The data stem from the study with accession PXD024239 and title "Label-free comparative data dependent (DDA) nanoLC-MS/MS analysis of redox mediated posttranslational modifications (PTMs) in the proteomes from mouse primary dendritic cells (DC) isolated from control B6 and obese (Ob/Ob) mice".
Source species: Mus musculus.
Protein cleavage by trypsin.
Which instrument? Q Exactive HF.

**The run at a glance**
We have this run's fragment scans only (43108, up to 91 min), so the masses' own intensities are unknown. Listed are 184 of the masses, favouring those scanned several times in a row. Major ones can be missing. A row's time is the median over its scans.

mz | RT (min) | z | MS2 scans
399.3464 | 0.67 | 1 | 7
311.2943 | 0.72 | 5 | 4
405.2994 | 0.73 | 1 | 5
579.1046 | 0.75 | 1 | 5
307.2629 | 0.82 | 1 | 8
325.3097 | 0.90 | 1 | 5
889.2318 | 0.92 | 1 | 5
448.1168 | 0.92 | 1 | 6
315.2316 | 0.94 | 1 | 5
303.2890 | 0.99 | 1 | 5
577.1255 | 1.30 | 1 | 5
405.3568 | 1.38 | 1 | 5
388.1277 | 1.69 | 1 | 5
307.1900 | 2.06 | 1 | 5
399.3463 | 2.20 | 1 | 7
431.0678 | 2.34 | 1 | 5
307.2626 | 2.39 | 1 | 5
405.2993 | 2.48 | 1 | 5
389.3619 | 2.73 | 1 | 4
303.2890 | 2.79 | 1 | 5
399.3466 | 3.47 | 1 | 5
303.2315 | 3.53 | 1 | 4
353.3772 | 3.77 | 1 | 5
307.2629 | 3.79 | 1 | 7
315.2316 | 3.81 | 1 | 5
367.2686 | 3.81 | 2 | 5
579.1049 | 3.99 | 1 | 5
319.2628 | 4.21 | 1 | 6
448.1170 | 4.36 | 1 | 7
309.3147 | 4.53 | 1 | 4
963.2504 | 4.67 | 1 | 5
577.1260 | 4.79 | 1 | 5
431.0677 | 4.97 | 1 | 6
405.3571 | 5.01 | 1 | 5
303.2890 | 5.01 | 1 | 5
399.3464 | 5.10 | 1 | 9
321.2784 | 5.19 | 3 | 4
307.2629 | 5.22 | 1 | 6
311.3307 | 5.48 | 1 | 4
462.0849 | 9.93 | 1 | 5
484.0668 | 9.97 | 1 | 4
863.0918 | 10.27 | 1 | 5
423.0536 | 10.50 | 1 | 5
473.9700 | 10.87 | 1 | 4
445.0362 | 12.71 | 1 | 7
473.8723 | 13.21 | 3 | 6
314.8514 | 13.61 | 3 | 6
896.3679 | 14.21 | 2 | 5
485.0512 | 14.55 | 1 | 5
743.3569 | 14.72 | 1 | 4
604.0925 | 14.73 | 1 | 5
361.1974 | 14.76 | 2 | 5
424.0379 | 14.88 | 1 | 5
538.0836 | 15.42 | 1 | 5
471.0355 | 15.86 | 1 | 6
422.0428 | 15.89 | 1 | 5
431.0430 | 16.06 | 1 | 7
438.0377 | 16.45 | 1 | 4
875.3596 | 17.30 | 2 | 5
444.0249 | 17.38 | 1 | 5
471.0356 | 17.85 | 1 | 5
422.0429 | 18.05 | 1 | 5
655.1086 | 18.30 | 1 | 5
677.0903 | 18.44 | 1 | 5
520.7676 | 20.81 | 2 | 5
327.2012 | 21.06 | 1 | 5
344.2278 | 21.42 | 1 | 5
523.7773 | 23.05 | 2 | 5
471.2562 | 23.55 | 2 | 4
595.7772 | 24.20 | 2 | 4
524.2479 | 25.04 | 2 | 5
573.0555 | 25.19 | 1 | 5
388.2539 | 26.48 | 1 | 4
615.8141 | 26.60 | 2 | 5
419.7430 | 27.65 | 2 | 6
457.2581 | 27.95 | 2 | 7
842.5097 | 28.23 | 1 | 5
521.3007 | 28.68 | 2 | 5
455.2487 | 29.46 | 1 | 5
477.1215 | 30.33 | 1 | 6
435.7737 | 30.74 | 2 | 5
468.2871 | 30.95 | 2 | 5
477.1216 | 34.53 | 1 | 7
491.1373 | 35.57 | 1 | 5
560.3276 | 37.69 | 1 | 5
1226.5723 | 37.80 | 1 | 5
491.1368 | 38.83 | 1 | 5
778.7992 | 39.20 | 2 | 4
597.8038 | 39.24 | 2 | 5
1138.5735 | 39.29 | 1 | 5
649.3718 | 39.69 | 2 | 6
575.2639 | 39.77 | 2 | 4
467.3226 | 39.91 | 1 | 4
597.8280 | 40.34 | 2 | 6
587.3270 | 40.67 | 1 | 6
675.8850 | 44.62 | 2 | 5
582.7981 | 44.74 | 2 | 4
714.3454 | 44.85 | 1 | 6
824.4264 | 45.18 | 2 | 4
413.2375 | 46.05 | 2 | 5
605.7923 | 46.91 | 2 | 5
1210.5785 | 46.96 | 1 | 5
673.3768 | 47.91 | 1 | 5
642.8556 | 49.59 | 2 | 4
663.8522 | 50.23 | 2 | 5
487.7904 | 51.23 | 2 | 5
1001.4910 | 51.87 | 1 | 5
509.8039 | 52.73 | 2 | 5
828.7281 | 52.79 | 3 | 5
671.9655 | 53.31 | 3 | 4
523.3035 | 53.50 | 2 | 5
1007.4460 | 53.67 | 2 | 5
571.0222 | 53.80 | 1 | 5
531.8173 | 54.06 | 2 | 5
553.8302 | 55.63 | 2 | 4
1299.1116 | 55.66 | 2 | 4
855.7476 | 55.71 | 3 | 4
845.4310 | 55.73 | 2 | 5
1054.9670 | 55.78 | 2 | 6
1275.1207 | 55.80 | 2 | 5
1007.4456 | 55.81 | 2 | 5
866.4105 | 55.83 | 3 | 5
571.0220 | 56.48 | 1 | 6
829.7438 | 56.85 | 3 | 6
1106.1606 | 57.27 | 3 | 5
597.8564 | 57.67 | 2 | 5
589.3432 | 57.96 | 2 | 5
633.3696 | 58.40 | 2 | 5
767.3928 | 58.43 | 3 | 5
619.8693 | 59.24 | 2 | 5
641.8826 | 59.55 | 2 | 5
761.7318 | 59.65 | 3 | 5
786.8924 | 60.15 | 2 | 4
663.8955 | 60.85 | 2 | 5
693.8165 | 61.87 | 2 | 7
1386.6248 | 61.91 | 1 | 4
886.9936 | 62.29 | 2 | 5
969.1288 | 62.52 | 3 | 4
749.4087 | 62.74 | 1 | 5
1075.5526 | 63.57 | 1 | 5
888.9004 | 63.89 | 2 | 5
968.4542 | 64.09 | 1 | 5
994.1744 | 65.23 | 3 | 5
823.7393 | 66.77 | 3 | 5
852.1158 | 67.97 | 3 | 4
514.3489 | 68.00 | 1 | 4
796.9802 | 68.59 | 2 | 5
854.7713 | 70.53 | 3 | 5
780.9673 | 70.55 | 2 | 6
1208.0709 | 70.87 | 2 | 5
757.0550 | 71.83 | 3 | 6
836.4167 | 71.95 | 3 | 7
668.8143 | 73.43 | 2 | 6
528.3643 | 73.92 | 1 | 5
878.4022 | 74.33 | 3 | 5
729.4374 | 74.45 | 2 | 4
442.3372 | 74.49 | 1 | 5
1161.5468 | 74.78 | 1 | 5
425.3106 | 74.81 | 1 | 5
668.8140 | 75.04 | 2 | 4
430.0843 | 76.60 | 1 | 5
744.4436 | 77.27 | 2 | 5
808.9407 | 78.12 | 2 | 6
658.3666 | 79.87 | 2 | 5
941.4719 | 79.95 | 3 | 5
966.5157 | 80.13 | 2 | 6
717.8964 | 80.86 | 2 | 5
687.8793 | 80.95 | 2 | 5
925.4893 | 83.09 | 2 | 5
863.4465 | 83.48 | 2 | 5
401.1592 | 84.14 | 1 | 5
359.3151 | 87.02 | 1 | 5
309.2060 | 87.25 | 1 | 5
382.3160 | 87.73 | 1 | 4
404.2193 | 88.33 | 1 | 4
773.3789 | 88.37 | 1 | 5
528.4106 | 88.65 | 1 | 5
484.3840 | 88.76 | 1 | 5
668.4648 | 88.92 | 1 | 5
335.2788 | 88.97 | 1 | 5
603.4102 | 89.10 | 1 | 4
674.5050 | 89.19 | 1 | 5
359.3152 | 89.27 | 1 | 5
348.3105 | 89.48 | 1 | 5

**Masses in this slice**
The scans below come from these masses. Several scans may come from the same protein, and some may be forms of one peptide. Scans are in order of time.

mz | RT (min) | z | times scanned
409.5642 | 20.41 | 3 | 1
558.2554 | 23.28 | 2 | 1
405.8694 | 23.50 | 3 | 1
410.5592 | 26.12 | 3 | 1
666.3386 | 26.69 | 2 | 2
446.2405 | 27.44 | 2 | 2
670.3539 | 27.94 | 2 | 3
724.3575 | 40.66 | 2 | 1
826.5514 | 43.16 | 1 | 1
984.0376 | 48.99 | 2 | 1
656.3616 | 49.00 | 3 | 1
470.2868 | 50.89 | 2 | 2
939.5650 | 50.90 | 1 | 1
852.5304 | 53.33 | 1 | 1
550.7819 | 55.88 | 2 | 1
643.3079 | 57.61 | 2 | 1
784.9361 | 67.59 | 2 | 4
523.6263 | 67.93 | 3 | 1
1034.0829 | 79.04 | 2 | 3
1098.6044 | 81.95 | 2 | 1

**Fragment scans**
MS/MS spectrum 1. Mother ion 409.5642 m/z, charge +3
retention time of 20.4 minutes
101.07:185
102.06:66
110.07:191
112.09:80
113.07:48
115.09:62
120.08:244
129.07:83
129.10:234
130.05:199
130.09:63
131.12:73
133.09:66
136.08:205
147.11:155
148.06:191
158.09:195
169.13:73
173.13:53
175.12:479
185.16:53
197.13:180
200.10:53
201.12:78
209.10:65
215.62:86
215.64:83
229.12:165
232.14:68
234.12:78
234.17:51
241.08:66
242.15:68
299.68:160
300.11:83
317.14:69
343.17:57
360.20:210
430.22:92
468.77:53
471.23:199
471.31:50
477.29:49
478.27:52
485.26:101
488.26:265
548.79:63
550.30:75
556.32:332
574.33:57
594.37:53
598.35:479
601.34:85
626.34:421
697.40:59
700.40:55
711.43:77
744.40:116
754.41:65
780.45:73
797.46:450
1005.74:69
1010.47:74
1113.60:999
Proposed peptides:
1. LC(+57.02)RPVLQQGR, 0.99
Source protein: Clathrin heavy chain 1 (Cltc, Q68FD5)
Explained peaks:
1113.60	y9
598.35	a5
175.12	y1
797.46	y7
626.34	b5
488.26	y4
360.20	y3
471.23	y4-NH3
158.09	y1-NH3
101.07	imm Q
197.13	int(PV)
430.22	b3
215.62	b3 2+
601.34	y5
112.09	imm R-NH3
169.13	int(PV-CO)
780.45	y7-NH3
317.14	int(C(+57.02)R)
232.14	y2
242.15	int(LQ)
548.79	y9-NH3 2+
343.17	y3-NH3
700.40	y6
468.77	y8-NH3 2+
477.29	y8 2+

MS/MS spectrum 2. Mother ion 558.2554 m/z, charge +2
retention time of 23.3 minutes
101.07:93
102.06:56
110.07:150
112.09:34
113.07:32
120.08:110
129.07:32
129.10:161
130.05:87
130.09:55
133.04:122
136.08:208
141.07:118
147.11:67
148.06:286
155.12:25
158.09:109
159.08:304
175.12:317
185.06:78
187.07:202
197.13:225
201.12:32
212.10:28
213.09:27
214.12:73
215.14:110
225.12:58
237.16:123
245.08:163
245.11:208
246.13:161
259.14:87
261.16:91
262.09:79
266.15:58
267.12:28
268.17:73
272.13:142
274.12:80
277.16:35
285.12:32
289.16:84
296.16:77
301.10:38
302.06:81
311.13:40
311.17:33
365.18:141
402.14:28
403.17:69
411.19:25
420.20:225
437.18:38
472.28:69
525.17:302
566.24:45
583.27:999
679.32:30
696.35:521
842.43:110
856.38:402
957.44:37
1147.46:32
Proposed peptides:
1. TGTC(+57.02)IYMNR, 0.90
Source protein: Clathrin heavy chain 1 (Cltc, Q68FD5)
Explained peaks:
583.27	y4
696.35	y5
856.38	y6
175.12	y1
159.08	b2
420.20	y3
136.08	imm Y
246.13	int(C(+57.02)I-CO)
272.13	y2-NH3
133.04	imm C(cam)
141.07	b2-H2O
158.09	y1-NH3
289.16	y2
274.12	int(C(+57.02)I)
262.09	int(TC(+57.02))
403.17	y3-NH3
566.24	y4-NH3
437.18	int(C(+57.02)IY)
957.44	y7
277.16	int(IY)
112.09	imm R-NH3
679.32	y5-NH3
402.14	b4-H2O

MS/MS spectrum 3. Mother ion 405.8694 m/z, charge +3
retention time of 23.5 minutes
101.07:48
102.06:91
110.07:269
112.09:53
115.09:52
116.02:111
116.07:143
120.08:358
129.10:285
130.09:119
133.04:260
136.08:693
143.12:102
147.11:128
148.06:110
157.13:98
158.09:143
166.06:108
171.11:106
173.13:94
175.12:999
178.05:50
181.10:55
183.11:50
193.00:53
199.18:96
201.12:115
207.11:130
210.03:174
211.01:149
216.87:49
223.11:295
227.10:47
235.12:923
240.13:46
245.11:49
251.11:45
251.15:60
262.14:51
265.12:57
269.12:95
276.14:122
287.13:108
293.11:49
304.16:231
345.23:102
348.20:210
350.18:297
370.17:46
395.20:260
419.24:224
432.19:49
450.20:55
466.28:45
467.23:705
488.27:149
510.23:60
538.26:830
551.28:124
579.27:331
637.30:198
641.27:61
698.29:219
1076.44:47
Proposed peptides:
1. PHLAC(+57.02)VAYER, 0.99
Source protein: Clathrin heavy chain 1 (Cltc, Q68FD5)
Explained peaks:
175.12	y1
235.12	b2
538.26	y4
467.23	y3
136.08	imm Y
579.27	b5
110.07	imm H
133.04	imm C(cam)
304.16	y2
419.24	b4
348.20	b3
158.09	y1-NH3
551.28	a5
287.13	y2-NH3
171.11	int(VA)
143.12	int(VA-CO)
102.06	imm E
251.15	int(HL)
265.12	int(YE-CO)
450.20	y3-NH3
112.09	imm R-NH3
293.11	int(YE)

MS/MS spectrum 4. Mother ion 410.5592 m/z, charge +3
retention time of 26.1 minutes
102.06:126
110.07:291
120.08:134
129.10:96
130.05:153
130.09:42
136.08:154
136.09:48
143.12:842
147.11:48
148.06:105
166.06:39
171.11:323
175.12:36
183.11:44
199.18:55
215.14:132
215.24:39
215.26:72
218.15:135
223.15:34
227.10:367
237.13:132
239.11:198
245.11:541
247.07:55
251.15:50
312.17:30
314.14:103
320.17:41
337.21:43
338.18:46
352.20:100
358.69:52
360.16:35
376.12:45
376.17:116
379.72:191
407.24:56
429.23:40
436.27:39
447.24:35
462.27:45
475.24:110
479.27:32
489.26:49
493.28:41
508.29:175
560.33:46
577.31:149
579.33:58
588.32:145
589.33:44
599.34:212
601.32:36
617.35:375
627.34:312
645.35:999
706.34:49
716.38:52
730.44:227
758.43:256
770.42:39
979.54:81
Proposed peptides:
1. AVVHTHLLNPE, 0.99
Source protein: Clathrin heavy chain 1 (Cltc, Q68FD5)
Explained peaks:
645.35	b6
143.12	a2
245.11	y2
617.35	a6
227.10	y2-H2O
171.11	b2
627.34	b6-H2O
110.07	imm H
758.43	b7
730.44	a7
239.11	int(HT)
379.72	b7 2+
508.29	b5
130.05	y1-H2O
237.13	int(VH)
102.06	imm E
376.17	int(HTH)
475.24	int(VHTH)
148.06	y1
352.20	int(THL)
407.24	b4
251.15	int(HL)
338.18	int(VHT)
493.28	b9 2+
320.17	int(VHT-H2O)
223.15	int(HL-CO)

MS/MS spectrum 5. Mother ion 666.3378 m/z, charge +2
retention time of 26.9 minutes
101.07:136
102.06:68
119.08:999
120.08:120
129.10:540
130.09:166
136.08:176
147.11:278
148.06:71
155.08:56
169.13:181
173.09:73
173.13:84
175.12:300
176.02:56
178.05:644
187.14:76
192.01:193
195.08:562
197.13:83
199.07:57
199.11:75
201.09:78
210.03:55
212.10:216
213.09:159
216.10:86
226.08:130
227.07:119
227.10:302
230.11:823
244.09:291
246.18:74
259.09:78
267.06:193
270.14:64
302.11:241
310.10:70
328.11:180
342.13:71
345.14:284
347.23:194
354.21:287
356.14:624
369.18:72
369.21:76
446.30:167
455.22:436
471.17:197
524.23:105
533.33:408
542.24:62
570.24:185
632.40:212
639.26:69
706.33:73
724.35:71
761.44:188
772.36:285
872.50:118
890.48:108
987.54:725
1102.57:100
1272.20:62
Proposed peptides:
1. TQDPEEVSVTVK, 0.99
Source protein: Clathrin heavy chain 1 (Cltc, Q68FD5)
Explained peaks:
230.11	b2
987.54	y9
356.14	int(PEE)
129.10	y1-H2O
455.22	int(PEEV)
533.33	y5
345.14	b3
147.11	y1
212.10	b2-H2O
632.40	y6
471.17	int(DPEE)
347.23	y3
761.44	y7
328.11	b3-NH3
446.30	y4
130.09	y1-NH3
213.09	b2-NH3
101.07	imm Q
890.48	y8
1102.57	y10
246.18	y2
342.13	int(DPE)
102.06	imm E

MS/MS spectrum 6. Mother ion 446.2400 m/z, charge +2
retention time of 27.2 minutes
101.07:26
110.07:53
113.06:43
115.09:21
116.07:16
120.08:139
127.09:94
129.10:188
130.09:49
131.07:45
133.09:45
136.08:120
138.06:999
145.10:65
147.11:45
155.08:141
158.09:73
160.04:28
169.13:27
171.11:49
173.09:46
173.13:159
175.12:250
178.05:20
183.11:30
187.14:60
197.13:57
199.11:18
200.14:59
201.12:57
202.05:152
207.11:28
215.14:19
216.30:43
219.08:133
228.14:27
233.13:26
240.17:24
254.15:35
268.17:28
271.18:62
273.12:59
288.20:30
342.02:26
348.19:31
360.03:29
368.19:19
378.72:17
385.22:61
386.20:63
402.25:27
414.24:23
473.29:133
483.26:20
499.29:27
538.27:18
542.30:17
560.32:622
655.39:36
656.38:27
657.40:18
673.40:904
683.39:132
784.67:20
Proposed peptides:
1. AM(+15.99)LSANIR, 0.99
Source protein: Clathrin heavy chain 1 (Cltc, Q68FD5)
Explained peaks:
673.40	y6
560.32	y5
175.12	y1
155.08	b2-CH4SO
219.08	b2
473.29	y4
158.09	y1-NH3
386.20	int(LSAN)
271.18	y2-NH3
385.22	y3-NH3
273.12	int(SAN)
655.39	y6-H2O
288.20	y2
268.17	b3-CH4SO
402.25	y3
414.24	parent-CH4SO 2+
542.30	y5-H2O

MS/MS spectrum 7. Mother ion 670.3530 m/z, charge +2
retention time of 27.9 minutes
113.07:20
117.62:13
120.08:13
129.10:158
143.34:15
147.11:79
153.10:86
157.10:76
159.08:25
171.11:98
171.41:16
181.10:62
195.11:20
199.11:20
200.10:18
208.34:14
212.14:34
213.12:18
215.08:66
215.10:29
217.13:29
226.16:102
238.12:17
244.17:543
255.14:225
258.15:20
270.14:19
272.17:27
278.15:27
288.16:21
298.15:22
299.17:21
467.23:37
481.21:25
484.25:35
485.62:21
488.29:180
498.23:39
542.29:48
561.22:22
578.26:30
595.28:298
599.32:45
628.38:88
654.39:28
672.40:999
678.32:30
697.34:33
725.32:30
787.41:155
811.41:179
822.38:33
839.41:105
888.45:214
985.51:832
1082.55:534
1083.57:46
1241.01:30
Proposed peptides:
1. VGTPPTGNQPFPK, 0.99
Source protein: Clathrin heavy chain 1 (Cltc, Q68FD5)
Explained peaks:
985.51	y9
244.17	y2
1082.55	y10
595.28	int(PPTGNQ)
888.45	y8
488.29	y4
129.10	a2
787.41	y7
226.16	y2-H2O
171.11	int(TP-CO)
147.11	y1
157.10	b2
181.10	int(TP-H2O)
599.32	y5-NH3
498.23	int(PTGNQ)
467.23	int(PPTGN)
484.25	y9-H2O 2+
159.08	int(GT)
195.11	int(PP)
199.11	int(TP)
258.15	b3
120.08	imm F

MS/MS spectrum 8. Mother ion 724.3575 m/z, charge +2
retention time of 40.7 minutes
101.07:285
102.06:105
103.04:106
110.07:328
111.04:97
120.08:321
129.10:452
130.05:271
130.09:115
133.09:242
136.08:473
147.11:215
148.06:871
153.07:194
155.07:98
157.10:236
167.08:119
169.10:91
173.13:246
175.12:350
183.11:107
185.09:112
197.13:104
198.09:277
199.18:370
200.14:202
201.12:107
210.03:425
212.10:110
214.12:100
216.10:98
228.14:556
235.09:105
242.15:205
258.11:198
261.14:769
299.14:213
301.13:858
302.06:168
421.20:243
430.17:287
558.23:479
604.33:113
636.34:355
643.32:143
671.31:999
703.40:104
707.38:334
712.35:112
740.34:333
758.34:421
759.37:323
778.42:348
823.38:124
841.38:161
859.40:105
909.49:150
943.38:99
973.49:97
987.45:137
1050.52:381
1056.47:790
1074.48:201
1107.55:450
Proposed peptides:
1. YHEQLSTQSLIE, 0.99
Source protein: Clathrin heavy chain 1 (Cltc, Q68FD5)
Explained peaks:
671.31	b5
148.06	y1
301.13	b2
1056.47	b9-H2O
261.14	y2
558.23	b4
136.08	imm Y
758.34	b6
740.34	b6-H2O
110.07	imm H
430.17	b3
101.07	imm Q
198.09	int(QS-H2O)
130.05	y1-H2O
173.13	int(LS-CO)
421.20	b7-H2O 2+
242.15	int(QL)
1074.48	b9
258.11	int(EQ)
841.38	b7-H2O
643.32	a5
987.45	b8
201.12	int(LS)
183.11	int(LS-H2O)
859.40	b7
102.06	imm E
216.10	int(QS)

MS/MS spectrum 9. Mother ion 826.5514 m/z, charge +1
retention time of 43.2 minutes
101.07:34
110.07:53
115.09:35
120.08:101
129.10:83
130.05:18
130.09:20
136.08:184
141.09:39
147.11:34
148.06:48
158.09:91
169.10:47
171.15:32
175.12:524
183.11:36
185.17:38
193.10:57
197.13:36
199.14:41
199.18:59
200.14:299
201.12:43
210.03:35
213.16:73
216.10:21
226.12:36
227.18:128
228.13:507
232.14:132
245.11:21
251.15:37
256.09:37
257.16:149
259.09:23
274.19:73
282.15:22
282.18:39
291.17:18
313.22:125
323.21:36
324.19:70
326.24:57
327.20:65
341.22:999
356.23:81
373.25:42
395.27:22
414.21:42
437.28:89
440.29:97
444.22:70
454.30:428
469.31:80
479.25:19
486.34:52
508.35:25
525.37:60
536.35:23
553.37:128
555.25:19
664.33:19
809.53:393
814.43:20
Proposed peptides:
1. NLILVVR, 0.98
Source protein: Clathrin heavy chain 1 (Cltc, Q68FD5)
Explained peaks:
341.22	b3
175.12	y1
228.13	b2
454.30	b4
809.53	parent-NH3
200.14	a2
227.18	int(LI)
553.37	b5
313.22	a3
437.28	b4-NH3
469.31	y4-NH3
213.16	int(LV)
274.19	y2
525.37	a5
199.18	int(LI-CO)
326.24	int(ILV)
486.34	y4
373.25	y3
199.14	int(VV)
185.17	int(LV-CO)
171.15	int(VV-CO)
536.35	b5-NH3

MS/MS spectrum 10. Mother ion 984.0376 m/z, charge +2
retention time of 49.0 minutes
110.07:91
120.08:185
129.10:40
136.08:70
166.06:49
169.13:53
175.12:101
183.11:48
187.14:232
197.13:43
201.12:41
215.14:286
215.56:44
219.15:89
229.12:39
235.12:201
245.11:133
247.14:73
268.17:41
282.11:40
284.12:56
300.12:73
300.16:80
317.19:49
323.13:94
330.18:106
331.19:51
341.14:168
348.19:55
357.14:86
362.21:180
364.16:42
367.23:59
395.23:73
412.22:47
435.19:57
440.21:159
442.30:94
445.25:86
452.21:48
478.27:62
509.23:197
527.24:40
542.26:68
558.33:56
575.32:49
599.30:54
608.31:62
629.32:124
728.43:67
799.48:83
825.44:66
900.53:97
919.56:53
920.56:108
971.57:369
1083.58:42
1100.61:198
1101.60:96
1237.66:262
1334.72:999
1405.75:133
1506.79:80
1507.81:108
Proposed peptides:
1. TIFVTAPHEATAGIIGVNR, 0.99
Source protein: Clathrin heavy chain 1 (Cltc, Q68FD5)
Explained peaks:
1334.72	y13
971.57	y10
215.14	b2
1237.66	y12
187.14	a2
235.12	int(PH)
1100.61	y11
120.08	imm F
362.21	b3
1405.75	y14
330.18	int(FVT-H2O)
175.12	y1
900.53	y9
110.07	imm H
219.15	int(FV-CO)
445.25	y4
799.48	y8
1506.79	y15
247.14	int(FV)
728.43	y7
558.33	y5
348.19	int(FVT)
183.11	int(VT-H2O)
197.13	b2-H2O
364.16	int(PHE)
1083.58	y11-NH3
201.12	int(VT)

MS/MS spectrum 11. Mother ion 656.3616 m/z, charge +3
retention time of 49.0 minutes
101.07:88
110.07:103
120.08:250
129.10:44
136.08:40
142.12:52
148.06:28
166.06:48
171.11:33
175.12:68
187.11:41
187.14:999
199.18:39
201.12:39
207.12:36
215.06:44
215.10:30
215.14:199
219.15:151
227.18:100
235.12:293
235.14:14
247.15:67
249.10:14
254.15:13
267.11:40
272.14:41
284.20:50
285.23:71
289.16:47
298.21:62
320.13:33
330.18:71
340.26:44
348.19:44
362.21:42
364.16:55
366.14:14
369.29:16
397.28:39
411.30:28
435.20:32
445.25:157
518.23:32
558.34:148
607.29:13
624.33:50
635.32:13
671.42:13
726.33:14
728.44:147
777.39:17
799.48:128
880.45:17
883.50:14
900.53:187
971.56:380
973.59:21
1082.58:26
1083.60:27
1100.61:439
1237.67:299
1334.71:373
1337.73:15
Same neutral mass as scan 10, at another charge and at about the same time. Recurring here: that scan's y5, y7, y8, y9, y10, y11, y12 and y13.
Proposed peptides:
1. TIFVTAPHEATAGIIGVNR, 0.99
Source protein: Clathrin heavy chain 1 (Cltc, Q68FD5)
Explained peaks:
187.14	a2
1100.61	y11
971.56	y10
1334.71	y13
1237.67	y12
235.12	int(PH)
120.08	imm F
215.14	b2
900.53	y9
445.25	y4
219.15	int(FV-CO)
558.34	y5
728.44	y7
799.48	y8
110.07	imm H
227.18	int(II)
330.18	int(FVT-H2O)
175.12	y1
247.15	int(FV)
364.16	int(PHE)
284.20	int(GII)
289.16	y2
348.19	int(FVT)
362.21	b3
272.14	y2-NH3
267.11	int(HE)
199.18	int(II-CO)
201.12	int(VT)
207.12	int(PH-CO)
171.11	int(GI)
435.20	int(APHE)
883.50	y9-NH3
249.10	int(HE-H2O)
671.42	y6

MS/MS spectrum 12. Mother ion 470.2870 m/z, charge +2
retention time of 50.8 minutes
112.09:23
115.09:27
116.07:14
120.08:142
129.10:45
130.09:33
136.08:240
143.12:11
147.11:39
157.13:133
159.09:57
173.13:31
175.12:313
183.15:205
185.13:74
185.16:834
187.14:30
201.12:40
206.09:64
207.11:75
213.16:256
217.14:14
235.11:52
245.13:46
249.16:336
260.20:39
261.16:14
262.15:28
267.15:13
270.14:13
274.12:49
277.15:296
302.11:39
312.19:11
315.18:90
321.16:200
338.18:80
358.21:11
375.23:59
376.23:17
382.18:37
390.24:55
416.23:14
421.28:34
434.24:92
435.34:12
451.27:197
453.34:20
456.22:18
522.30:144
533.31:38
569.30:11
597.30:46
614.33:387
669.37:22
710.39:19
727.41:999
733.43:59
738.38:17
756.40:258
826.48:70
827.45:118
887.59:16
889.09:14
Proposed peptides:
1. LVLYLYR, 0.99
Source protein: Clathrin heavy chain 1 (Cltc, Q68FD5)
Explained peaks:
727.41	y5
185.16	a2
614.33	y4
249.16	int(LY-CO)
175.12	y1
277.15	int(LY)
213.16	b2
136.08	imm Y
321.16	y2-NH3
451.27	y3
434.24	y3-NH3
338.18	y2
826.48	y6
390.24	int(LYL)
597.30	y4-NH3
112.09	imm R-NH3
710.39	y5-NH3

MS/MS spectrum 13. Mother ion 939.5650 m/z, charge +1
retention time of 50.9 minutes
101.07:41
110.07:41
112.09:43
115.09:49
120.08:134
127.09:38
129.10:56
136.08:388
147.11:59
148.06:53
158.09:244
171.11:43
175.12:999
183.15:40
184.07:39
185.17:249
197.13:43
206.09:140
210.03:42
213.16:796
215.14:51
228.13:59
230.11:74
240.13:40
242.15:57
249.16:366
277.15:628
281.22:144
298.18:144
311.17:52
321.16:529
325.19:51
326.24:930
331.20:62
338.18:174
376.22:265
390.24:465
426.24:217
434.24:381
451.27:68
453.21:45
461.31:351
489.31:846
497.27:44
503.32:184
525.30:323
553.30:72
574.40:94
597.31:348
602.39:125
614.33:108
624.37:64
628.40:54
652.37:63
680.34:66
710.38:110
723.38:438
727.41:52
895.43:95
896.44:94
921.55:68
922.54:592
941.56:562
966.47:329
Same neutral mass as scan 12, at another charge and at about the same time. The peaks in common include that scan's b2, y1, y2, y3, y4 and y5.
Proposed peptides:
1. LVLYLYR, 0.99
Source protein: Clathrin heavy chain 1 (Cltc, Q68FD5)
Explained peaks:
175.12	y1
326.24	b3
489.31	b4
213.16	b2
277.15	int(LY)
922.54	parent-NH3
390.24	int(LYL)
136.08	imm Y
249.16	int(LY-CO)
461.31	a4
597.31	y4-NH3
376.22	int(VLY)
185.17	a2
338.18	y2
602.39	b5
710.38	y5-NH3
614.33	y4
574.40	a5
553.30	int(LYLY)
921.55	parent-H2O
451.27	y3
727.41	y5
112.09	imm R-NH3

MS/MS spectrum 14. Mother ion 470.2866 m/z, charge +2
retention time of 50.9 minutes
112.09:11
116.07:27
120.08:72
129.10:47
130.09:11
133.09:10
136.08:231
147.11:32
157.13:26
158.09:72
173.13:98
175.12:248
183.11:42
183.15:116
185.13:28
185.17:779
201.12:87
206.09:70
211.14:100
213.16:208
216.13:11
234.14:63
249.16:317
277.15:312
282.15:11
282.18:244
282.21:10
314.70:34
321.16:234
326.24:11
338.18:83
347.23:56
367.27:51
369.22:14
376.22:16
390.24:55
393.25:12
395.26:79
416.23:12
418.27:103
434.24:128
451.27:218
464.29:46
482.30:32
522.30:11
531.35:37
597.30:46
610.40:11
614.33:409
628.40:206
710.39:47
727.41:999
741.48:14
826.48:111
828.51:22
The same precursor as scan 12 and at about the same time. The peaks in common include scan 12's b2, y1, y2, y3, y4, y5 and y6.
Proposed peptides:
1. LVLYLYR, 0.99
Source protein: Clathrin heavy chain 1 (Cltc, Q68FD5)
Explained peaks:
727.41	y5
185.17	a2
614.33	y4
249.16	int(LY-CO)
277.15	int(LY)
175.12	y1
321.16	y2-NH3
136.08	imm Y
451.27	y3
213.16	b2
434.24	y3-NH3
826.48	y6
338.18	y2
158.09	y1-NH3
390.24	int(LYL)
710.39	y5-NH3
597.30	y4-NH3
376.22	int(VLY)
326.24	b3
112.09	imm R-NH3

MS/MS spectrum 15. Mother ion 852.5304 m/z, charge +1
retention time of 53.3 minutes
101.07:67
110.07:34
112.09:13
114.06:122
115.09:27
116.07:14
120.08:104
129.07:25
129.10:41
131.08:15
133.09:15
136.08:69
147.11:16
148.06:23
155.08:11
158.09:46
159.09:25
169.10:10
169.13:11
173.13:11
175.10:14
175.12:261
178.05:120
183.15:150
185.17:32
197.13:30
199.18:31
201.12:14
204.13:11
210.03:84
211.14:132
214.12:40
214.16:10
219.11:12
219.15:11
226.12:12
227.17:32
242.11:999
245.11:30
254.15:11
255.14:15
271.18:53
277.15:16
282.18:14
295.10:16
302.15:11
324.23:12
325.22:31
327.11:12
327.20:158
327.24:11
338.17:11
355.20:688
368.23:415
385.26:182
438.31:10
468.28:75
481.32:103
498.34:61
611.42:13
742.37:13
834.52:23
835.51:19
Proposed peptides:
1. (+42.01)-AQILPIR, 0.98
Source protein: Clathrin heavy chain 1 (Cltc, Q68FD5)
Explained peaks:
242.11	b2
355.20	b3
175.12	y1
385.26	y3
327.20	a3
183.15	int(LP-CO)
211.14	int(LP)
114.06	b1
481.32	y4-NH3
468.28	b4
101.07	imm Q
498.34	y4
214.12	a2
834.52	parent-H2O
835.51	parent-NH3
611.42	y5
112.09	imm R-NH3
324.23	int(ILP)

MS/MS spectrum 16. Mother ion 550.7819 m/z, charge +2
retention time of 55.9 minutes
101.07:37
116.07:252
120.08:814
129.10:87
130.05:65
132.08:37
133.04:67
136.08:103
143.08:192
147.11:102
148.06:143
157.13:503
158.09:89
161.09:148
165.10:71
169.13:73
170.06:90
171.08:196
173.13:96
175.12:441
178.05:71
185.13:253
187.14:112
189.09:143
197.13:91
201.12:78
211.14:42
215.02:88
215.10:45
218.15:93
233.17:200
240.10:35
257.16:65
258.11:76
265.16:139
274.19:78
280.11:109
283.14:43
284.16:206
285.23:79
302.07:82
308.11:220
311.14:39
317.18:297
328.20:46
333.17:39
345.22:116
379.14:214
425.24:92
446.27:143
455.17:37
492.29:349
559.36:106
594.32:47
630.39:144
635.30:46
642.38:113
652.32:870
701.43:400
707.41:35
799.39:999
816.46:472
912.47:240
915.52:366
Proposed peptides:
1. STLFC(+57.02)FAVR, 0.99
Source protein: Clathrin heavy chain 1 (Cltc, Q68FD5)
Explained peaks:
799.39	y6
652.32	y5
120.08	imm F
175.12	y1
492.29	y4
912.47	y7
308.11	int(FC(+57.02))
379.14	int(C(+57.02)FA)
284.16	b3-H2O
171.08	b2-H2O
161.09	a2
189.09	b2
345.22	y3
280.11	int(FC(+57.02)-CO)
158.09	y1-NH3
274.19	y2
133.04	imm C(cam)
257.16	y2-NH3
328.20	y3-NH3
455.17	int(FC(+57.02)F)

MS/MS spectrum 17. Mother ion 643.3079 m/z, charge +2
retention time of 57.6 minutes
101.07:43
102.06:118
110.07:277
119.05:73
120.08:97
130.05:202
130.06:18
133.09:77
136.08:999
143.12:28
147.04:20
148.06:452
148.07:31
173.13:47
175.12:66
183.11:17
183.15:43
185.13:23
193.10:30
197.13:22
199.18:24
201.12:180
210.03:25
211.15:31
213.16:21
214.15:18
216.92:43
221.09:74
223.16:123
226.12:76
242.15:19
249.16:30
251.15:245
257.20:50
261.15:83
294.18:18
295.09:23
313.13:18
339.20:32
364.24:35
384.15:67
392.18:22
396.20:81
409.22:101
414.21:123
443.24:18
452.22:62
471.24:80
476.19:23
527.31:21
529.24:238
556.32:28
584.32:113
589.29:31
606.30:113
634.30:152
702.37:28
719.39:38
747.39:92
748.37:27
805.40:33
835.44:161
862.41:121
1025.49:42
Proposed peptides:
1. YGYIHLYDLE, 0.98
Source protein: Clathrin heavy chain 1 (Cltc, Q68FD5)
Explained peaks:
136.08	imm Y
148.06	y1
110.07	imm H
251.15	int(IH)
529.24	int(HLYD)
130.05	y1-H2O
634.30	b5
223.16	int(IH-CO)
414.21	int(YIH)
102.06	imm E
606.30	a5
747.39	b6
261.15	y2
471.24	int(GYIH)
221.09	b2
384.15	b3
1025.49	b8
719.39	a6
364.24	int(IHL)
193.10	a2

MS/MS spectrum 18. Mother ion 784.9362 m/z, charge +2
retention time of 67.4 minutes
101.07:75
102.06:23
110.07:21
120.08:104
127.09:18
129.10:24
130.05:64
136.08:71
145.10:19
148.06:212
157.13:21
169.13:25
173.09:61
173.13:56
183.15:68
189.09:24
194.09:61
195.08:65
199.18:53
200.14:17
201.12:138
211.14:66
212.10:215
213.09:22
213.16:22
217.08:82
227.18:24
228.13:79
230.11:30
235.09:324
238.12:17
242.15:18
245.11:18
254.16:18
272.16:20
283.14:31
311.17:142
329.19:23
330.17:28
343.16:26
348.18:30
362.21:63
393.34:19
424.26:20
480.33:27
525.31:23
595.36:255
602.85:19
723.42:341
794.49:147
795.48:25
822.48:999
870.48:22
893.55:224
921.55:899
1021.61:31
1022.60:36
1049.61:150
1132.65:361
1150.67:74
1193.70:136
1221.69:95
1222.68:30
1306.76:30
Proposed peptides:
1. RPLIDQVVQTALSE, 0.99
Source protein: Clathrin heavy chain 1 (Cltc, Q68FD5)
Explained peaks:
822.48	b7
921.55	b8
1132.65	b10-H2O
723.42	b6
235.09	y2
595.36	b5
893.55	a8
212.10	int(QT-H2O)
148.06	y1
1049.61	b9
794.49	a7
311.17	int(VQT-H2O)
201.12	int(LS)
1193.70	a11
1221.69	b11
217.08	y2-H2O
228.13	int(QV)
101.07	imm Q
1150.67	b10
183.15	int(PL-CO)
211.14	int(PL)
130.05	y1-H2O
173.09	int(TA)
173.13	int(LS-CO)
199.18	int(LI-CO)
1021.61	a9
348.18	y3
230.11	int(QT)
330.17	y3-H2O
480.33	b4
343.16	int(DQV)
227.18	int(LI)
525.31	b9 2+
329.19	int(VQT)
102.06	imm E
272.16	int(ALS)
145.10	int(TA-CO)
254.16	b2
200.14	int(QV-CO)

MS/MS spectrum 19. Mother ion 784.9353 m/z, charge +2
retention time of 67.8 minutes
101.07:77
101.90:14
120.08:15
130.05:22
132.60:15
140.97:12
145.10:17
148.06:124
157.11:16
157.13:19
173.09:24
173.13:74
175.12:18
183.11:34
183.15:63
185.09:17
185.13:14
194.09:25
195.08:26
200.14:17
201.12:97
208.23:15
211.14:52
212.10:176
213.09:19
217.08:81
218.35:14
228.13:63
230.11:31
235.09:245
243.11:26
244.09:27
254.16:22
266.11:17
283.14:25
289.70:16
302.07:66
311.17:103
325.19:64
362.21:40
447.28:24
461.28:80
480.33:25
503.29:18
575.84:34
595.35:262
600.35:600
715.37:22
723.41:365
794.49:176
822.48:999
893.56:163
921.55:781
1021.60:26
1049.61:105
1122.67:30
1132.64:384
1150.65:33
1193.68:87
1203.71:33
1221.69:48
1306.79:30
The same precursor as scan 18 and at about the same time. The peaks in common include that scan's b6, b7, b8, b9, b10, b11, y1 and y2.
Proposed peptides:
1. RPLIDQVVQTALSE, 0.99
Source protein: Clathrin heavy chain 1 (Cltc, Q68FD5)
Explained peaks:
822.48	b7
921.55	b8
1132.64	b10-H2O
723.41	b6
595.35	b5
235.09	y2
794.49	a7
212.10	int(QT-H2O)
893.56	a8
148.06	y1
1049.61	b9
201.12	int(LS)
217.08	y2-H2O
461.28	b8 2+
101.07	imm Q
173.13	int(LS-CO)
228.13	int(QV)
183.15	int(PL-CO)
211.14	int(PL)
1221.69	b11
575.84	b10 2+
183.11	int(LS-H2O)
1150.65	b10
230.11	int(QT)
244.09	int(DQ)
480.33	b4
173.09	int(TA)
130.05	y1-H2O
254.16	b2
157.13	int(AL-CO)
145.10	int(TA-CO)
200.14	int(QV-CO)
185.13	int(AL)

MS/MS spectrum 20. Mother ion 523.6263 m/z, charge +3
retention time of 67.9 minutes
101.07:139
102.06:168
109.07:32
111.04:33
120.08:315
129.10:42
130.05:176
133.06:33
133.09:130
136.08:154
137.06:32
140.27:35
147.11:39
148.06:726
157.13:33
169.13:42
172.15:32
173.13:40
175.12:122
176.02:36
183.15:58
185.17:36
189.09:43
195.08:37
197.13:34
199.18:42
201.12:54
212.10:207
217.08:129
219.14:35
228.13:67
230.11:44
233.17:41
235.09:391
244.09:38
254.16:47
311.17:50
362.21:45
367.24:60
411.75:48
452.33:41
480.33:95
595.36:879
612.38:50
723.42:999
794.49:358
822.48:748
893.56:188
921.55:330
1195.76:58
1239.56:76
The same neutral mass as scan 18, in a different charge state. The peaks in common include scan 18's b2, b4, b5, b6, b7, b8, y1 and y2.
Proposed peptides:
1. RPLIDQVVQTALSE, 0.99
Source protein: Clathrin heavy chain 1 (Cltc, Q68FD5)
Explained peaks:
723.42	b6
595.36	b5
822.48	b7
148.06	y1
235.09	y2
794.49	a7
921.55	b8
212.10	int(QT-H2O)
893.56	a8
130.05	y1-H2O
102.06	imm E
101.07	imm Q
217.08	y2-H2O
175.12	b3-H2O 2+
480.33	b4
228.13	int(QV)
367.24	b3
201.12	int(LS)
411.75	b7 2+
254.16	b2
362.21	b6 2+
230.11	int(QT)
452.33	a4
173.13	int(LS-CO)
244.09	int(DQ)

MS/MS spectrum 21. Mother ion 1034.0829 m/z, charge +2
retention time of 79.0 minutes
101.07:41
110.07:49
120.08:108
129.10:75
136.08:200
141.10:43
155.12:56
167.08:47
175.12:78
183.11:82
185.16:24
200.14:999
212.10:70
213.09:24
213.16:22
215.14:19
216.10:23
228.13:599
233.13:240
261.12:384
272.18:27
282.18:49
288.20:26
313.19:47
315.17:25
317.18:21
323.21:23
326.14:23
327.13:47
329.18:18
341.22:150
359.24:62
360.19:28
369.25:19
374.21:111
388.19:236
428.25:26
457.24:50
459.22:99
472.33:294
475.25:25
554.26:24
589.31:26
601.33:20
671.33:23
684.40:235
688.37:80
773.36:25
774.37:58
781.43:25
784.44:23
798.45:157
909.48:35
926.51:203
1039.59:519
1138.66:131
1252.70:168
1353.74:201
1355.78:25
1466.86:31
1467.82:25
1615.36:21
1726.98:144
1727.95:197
Proposed peptides:
1. NIIPYITNVLQNPDLALR, 0.99
Source protein: Clathrin heavy chain 1 (Cltc, Q68FD5)
Explained peaks:
200.14	a2
228.13	b2
1039.59	y9
261.12	int(PY)
472.33	y4
233.13	int(PY-CO)
684.40	y6
926.51	y8
1353.74	y12
136.08	imm Y
1252.70	y11
798.45	y7
341.22	b3
1138.66	y10
374.21	int(IPY)
688.37	int(PYITNV)
175.12	y1
212.10	int(NP)
359.24	y3
327.13	int(NPD)
101.07	imm Q
909.48	y8-NH3
428.25	int(ITNV)
288.20	y2
315.17	int(TNV)
781.43	y7-NH3
213.09	int(PD)
185.16	int(VL-CO)
216.10	int(TN)
323.21	b3-H2O
213.16	int(VL)
601.33	b5
215.14	int(IT)
329.18	int(ITN)

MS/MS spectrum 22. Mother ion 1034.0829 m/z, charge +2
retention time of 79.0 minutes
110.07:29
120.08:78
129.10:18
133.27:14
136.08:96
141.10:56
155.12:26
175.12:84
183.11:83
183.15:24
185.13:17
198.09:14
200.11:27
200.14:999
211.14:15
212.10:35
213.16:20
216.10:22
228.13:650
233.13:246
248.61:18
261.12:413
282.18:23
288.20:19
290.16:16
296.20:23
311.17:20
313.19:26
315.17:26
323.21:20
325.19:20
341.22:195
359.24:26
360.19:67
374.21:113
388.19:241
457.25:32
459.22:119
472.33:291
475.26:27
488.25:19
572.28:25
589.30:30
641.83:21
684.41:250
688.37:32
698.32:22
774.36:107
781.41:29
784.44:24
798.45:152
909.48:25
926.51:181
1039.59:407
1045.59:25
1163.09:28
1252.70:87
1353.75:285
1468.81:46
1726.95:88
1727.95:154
Same precursor as scan 21 and at about the same time. Recurring here: that scan's y3, y4, y6, y7, y8, y9, y11 and y12.
Proposed peptides:
1. NIIPYITNVLQNPDLALR, 0.99
Source protein: Clathrin heavy chain 1 (Cltc, Q68FD5)
Explained peaks:
200.14	a2
228.13	b2
261.12	int(PY)
1039.59	y9
472.33	y4
1353.75	y12
684.41	y6
233.13	int(PY-CO)
341.22	b3
926.51	y8
1727.95	y15 13C
798.45	y7
374.21	int(IPY)
136.08	imm Y
1726.95	y15
1252.70	y11
175.12	y1
212.10	int(NP)
688.37	int(PYITNV)
589.30	int(PYITN)
781.41	y7-NH3
359.24	y3
315.17	int(TNV)
909.48	y8-NH3
183.15	int(IP-CO)
216.10	int(TN)
323.21	b3-H2O
213.16	int(VL)
288.20	y2
185.13	int(LA)
211.14	int(IP)
198.09	int(TN-H2O)

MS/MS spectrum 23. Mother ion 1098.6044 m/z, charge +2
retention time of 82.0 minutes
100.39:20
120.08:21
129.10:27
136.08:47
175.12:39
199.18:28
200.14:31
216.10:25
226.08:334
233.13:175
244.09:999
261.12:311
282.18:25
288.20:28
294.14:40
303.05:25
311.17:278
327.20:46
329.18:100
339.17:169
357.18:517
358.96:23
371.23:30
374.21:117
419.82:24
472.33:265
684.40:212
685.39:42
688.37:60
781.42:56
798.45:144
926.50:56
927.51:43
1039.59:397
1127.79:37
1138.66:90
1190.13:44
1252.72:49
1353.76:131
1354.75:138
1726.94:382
Relative to scan 21, this peptide measures about 129.04 Da heavier. Recurring here: that scan's y4, y6, y7, y8, y9, y10, y11 and y12. Shifted by that mass: scan 21's b2 to 357.18 (b3 here).
Proposed peptides:
1. ENIIPYITNVLQNPDLALR, 0.99
Source protein: Clathrin heavy chain 1 (Cltc, Q68FD5)
Explained peaks:
244.09	b2
357.18	b3
1039.59	y9
1726.94	y15
226.08	b2-H2O
261.12	int(PY)
472.33	y4
684.40	y6
233.13	int(PY-CO)
339.17	b3-H2O
798.45	y7
1353.76	y12
374.21	int(IPY)
329.18	a3
1138.66	y10
688.37	int(PYITNV)
781.42	y7-NH3
926.50	y8
1252.72	y11
136.08	imm Y
327.20	int(NVL)
175.12	y1
288.20	y2
216.10	a2

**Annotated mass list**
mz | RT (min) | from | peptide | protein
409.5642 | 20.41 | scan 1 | LC(+57.02)RPVLQQGR | Cltc
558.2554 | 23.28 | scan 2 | TGTC(+57.02)IYMNR | Cltc
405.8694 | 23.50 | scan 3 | PHLAC(+57.02)VAYER | Cltc
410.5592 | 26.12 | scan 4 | AVVHTHLLNPE | Cltc
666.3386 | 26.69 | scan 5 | TQDPEEVSVTVK | Cltc
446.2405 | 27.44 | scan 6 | AM(+15.99)LSANIR | Cltc
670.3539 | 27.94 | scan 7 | VGTPPTGNQPFPK | Cltc
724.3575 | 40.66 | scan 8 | YHEQLSTQSLIE | Cltc
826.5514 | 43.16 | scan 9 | NLILVVR | Cltc
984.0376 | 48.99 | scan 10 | TIFVTAPHEATAGIIGVNR | Cltc
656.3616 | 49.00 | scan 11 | TIFVTAPHEATAGIIGVNR | Cltc
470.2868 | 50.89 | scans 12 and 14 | LVLYLYR | Cltc
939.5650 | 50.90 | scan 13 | LVLYLYR | Cltc
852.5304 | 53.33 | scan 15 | (+42.01)-AQILPIR | Cltc
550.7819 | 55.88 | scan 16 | STLFC(+57.02)FAVR | Cltc
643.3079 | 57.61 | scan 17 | YGYIHLYDLE | Cltc
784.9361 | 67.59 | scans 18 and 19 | RPLIDQVVQTALSE | Cltc
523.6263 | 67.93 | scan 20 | RPLIDQVVQTALSE | Cltc
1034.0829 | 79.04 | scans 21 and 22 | NIIPYITNVLQNPDLALR | Cltc
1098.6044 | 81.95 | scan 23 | ENIIPYITNVLQNPDLALR | Cltc

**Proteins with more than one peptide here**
- Scans 1, 2, 3, 4, 5, 6, 7, 8, 9, 10, 11, 12, 13, 14, 15, 16, 17, 18, 19, 20, 21, 22 and 23: 17 peptides of Clathrin heavy chain 1 (Cltc, Q68FD5). These scans cover residues 2-8, 213-221, 233-245, 279-297, 302-320, 332-350, 435-444, 639-649, 669-676, 689-700, 787-793, 831-837, 914-923 and 968-993 of its 1675 residues.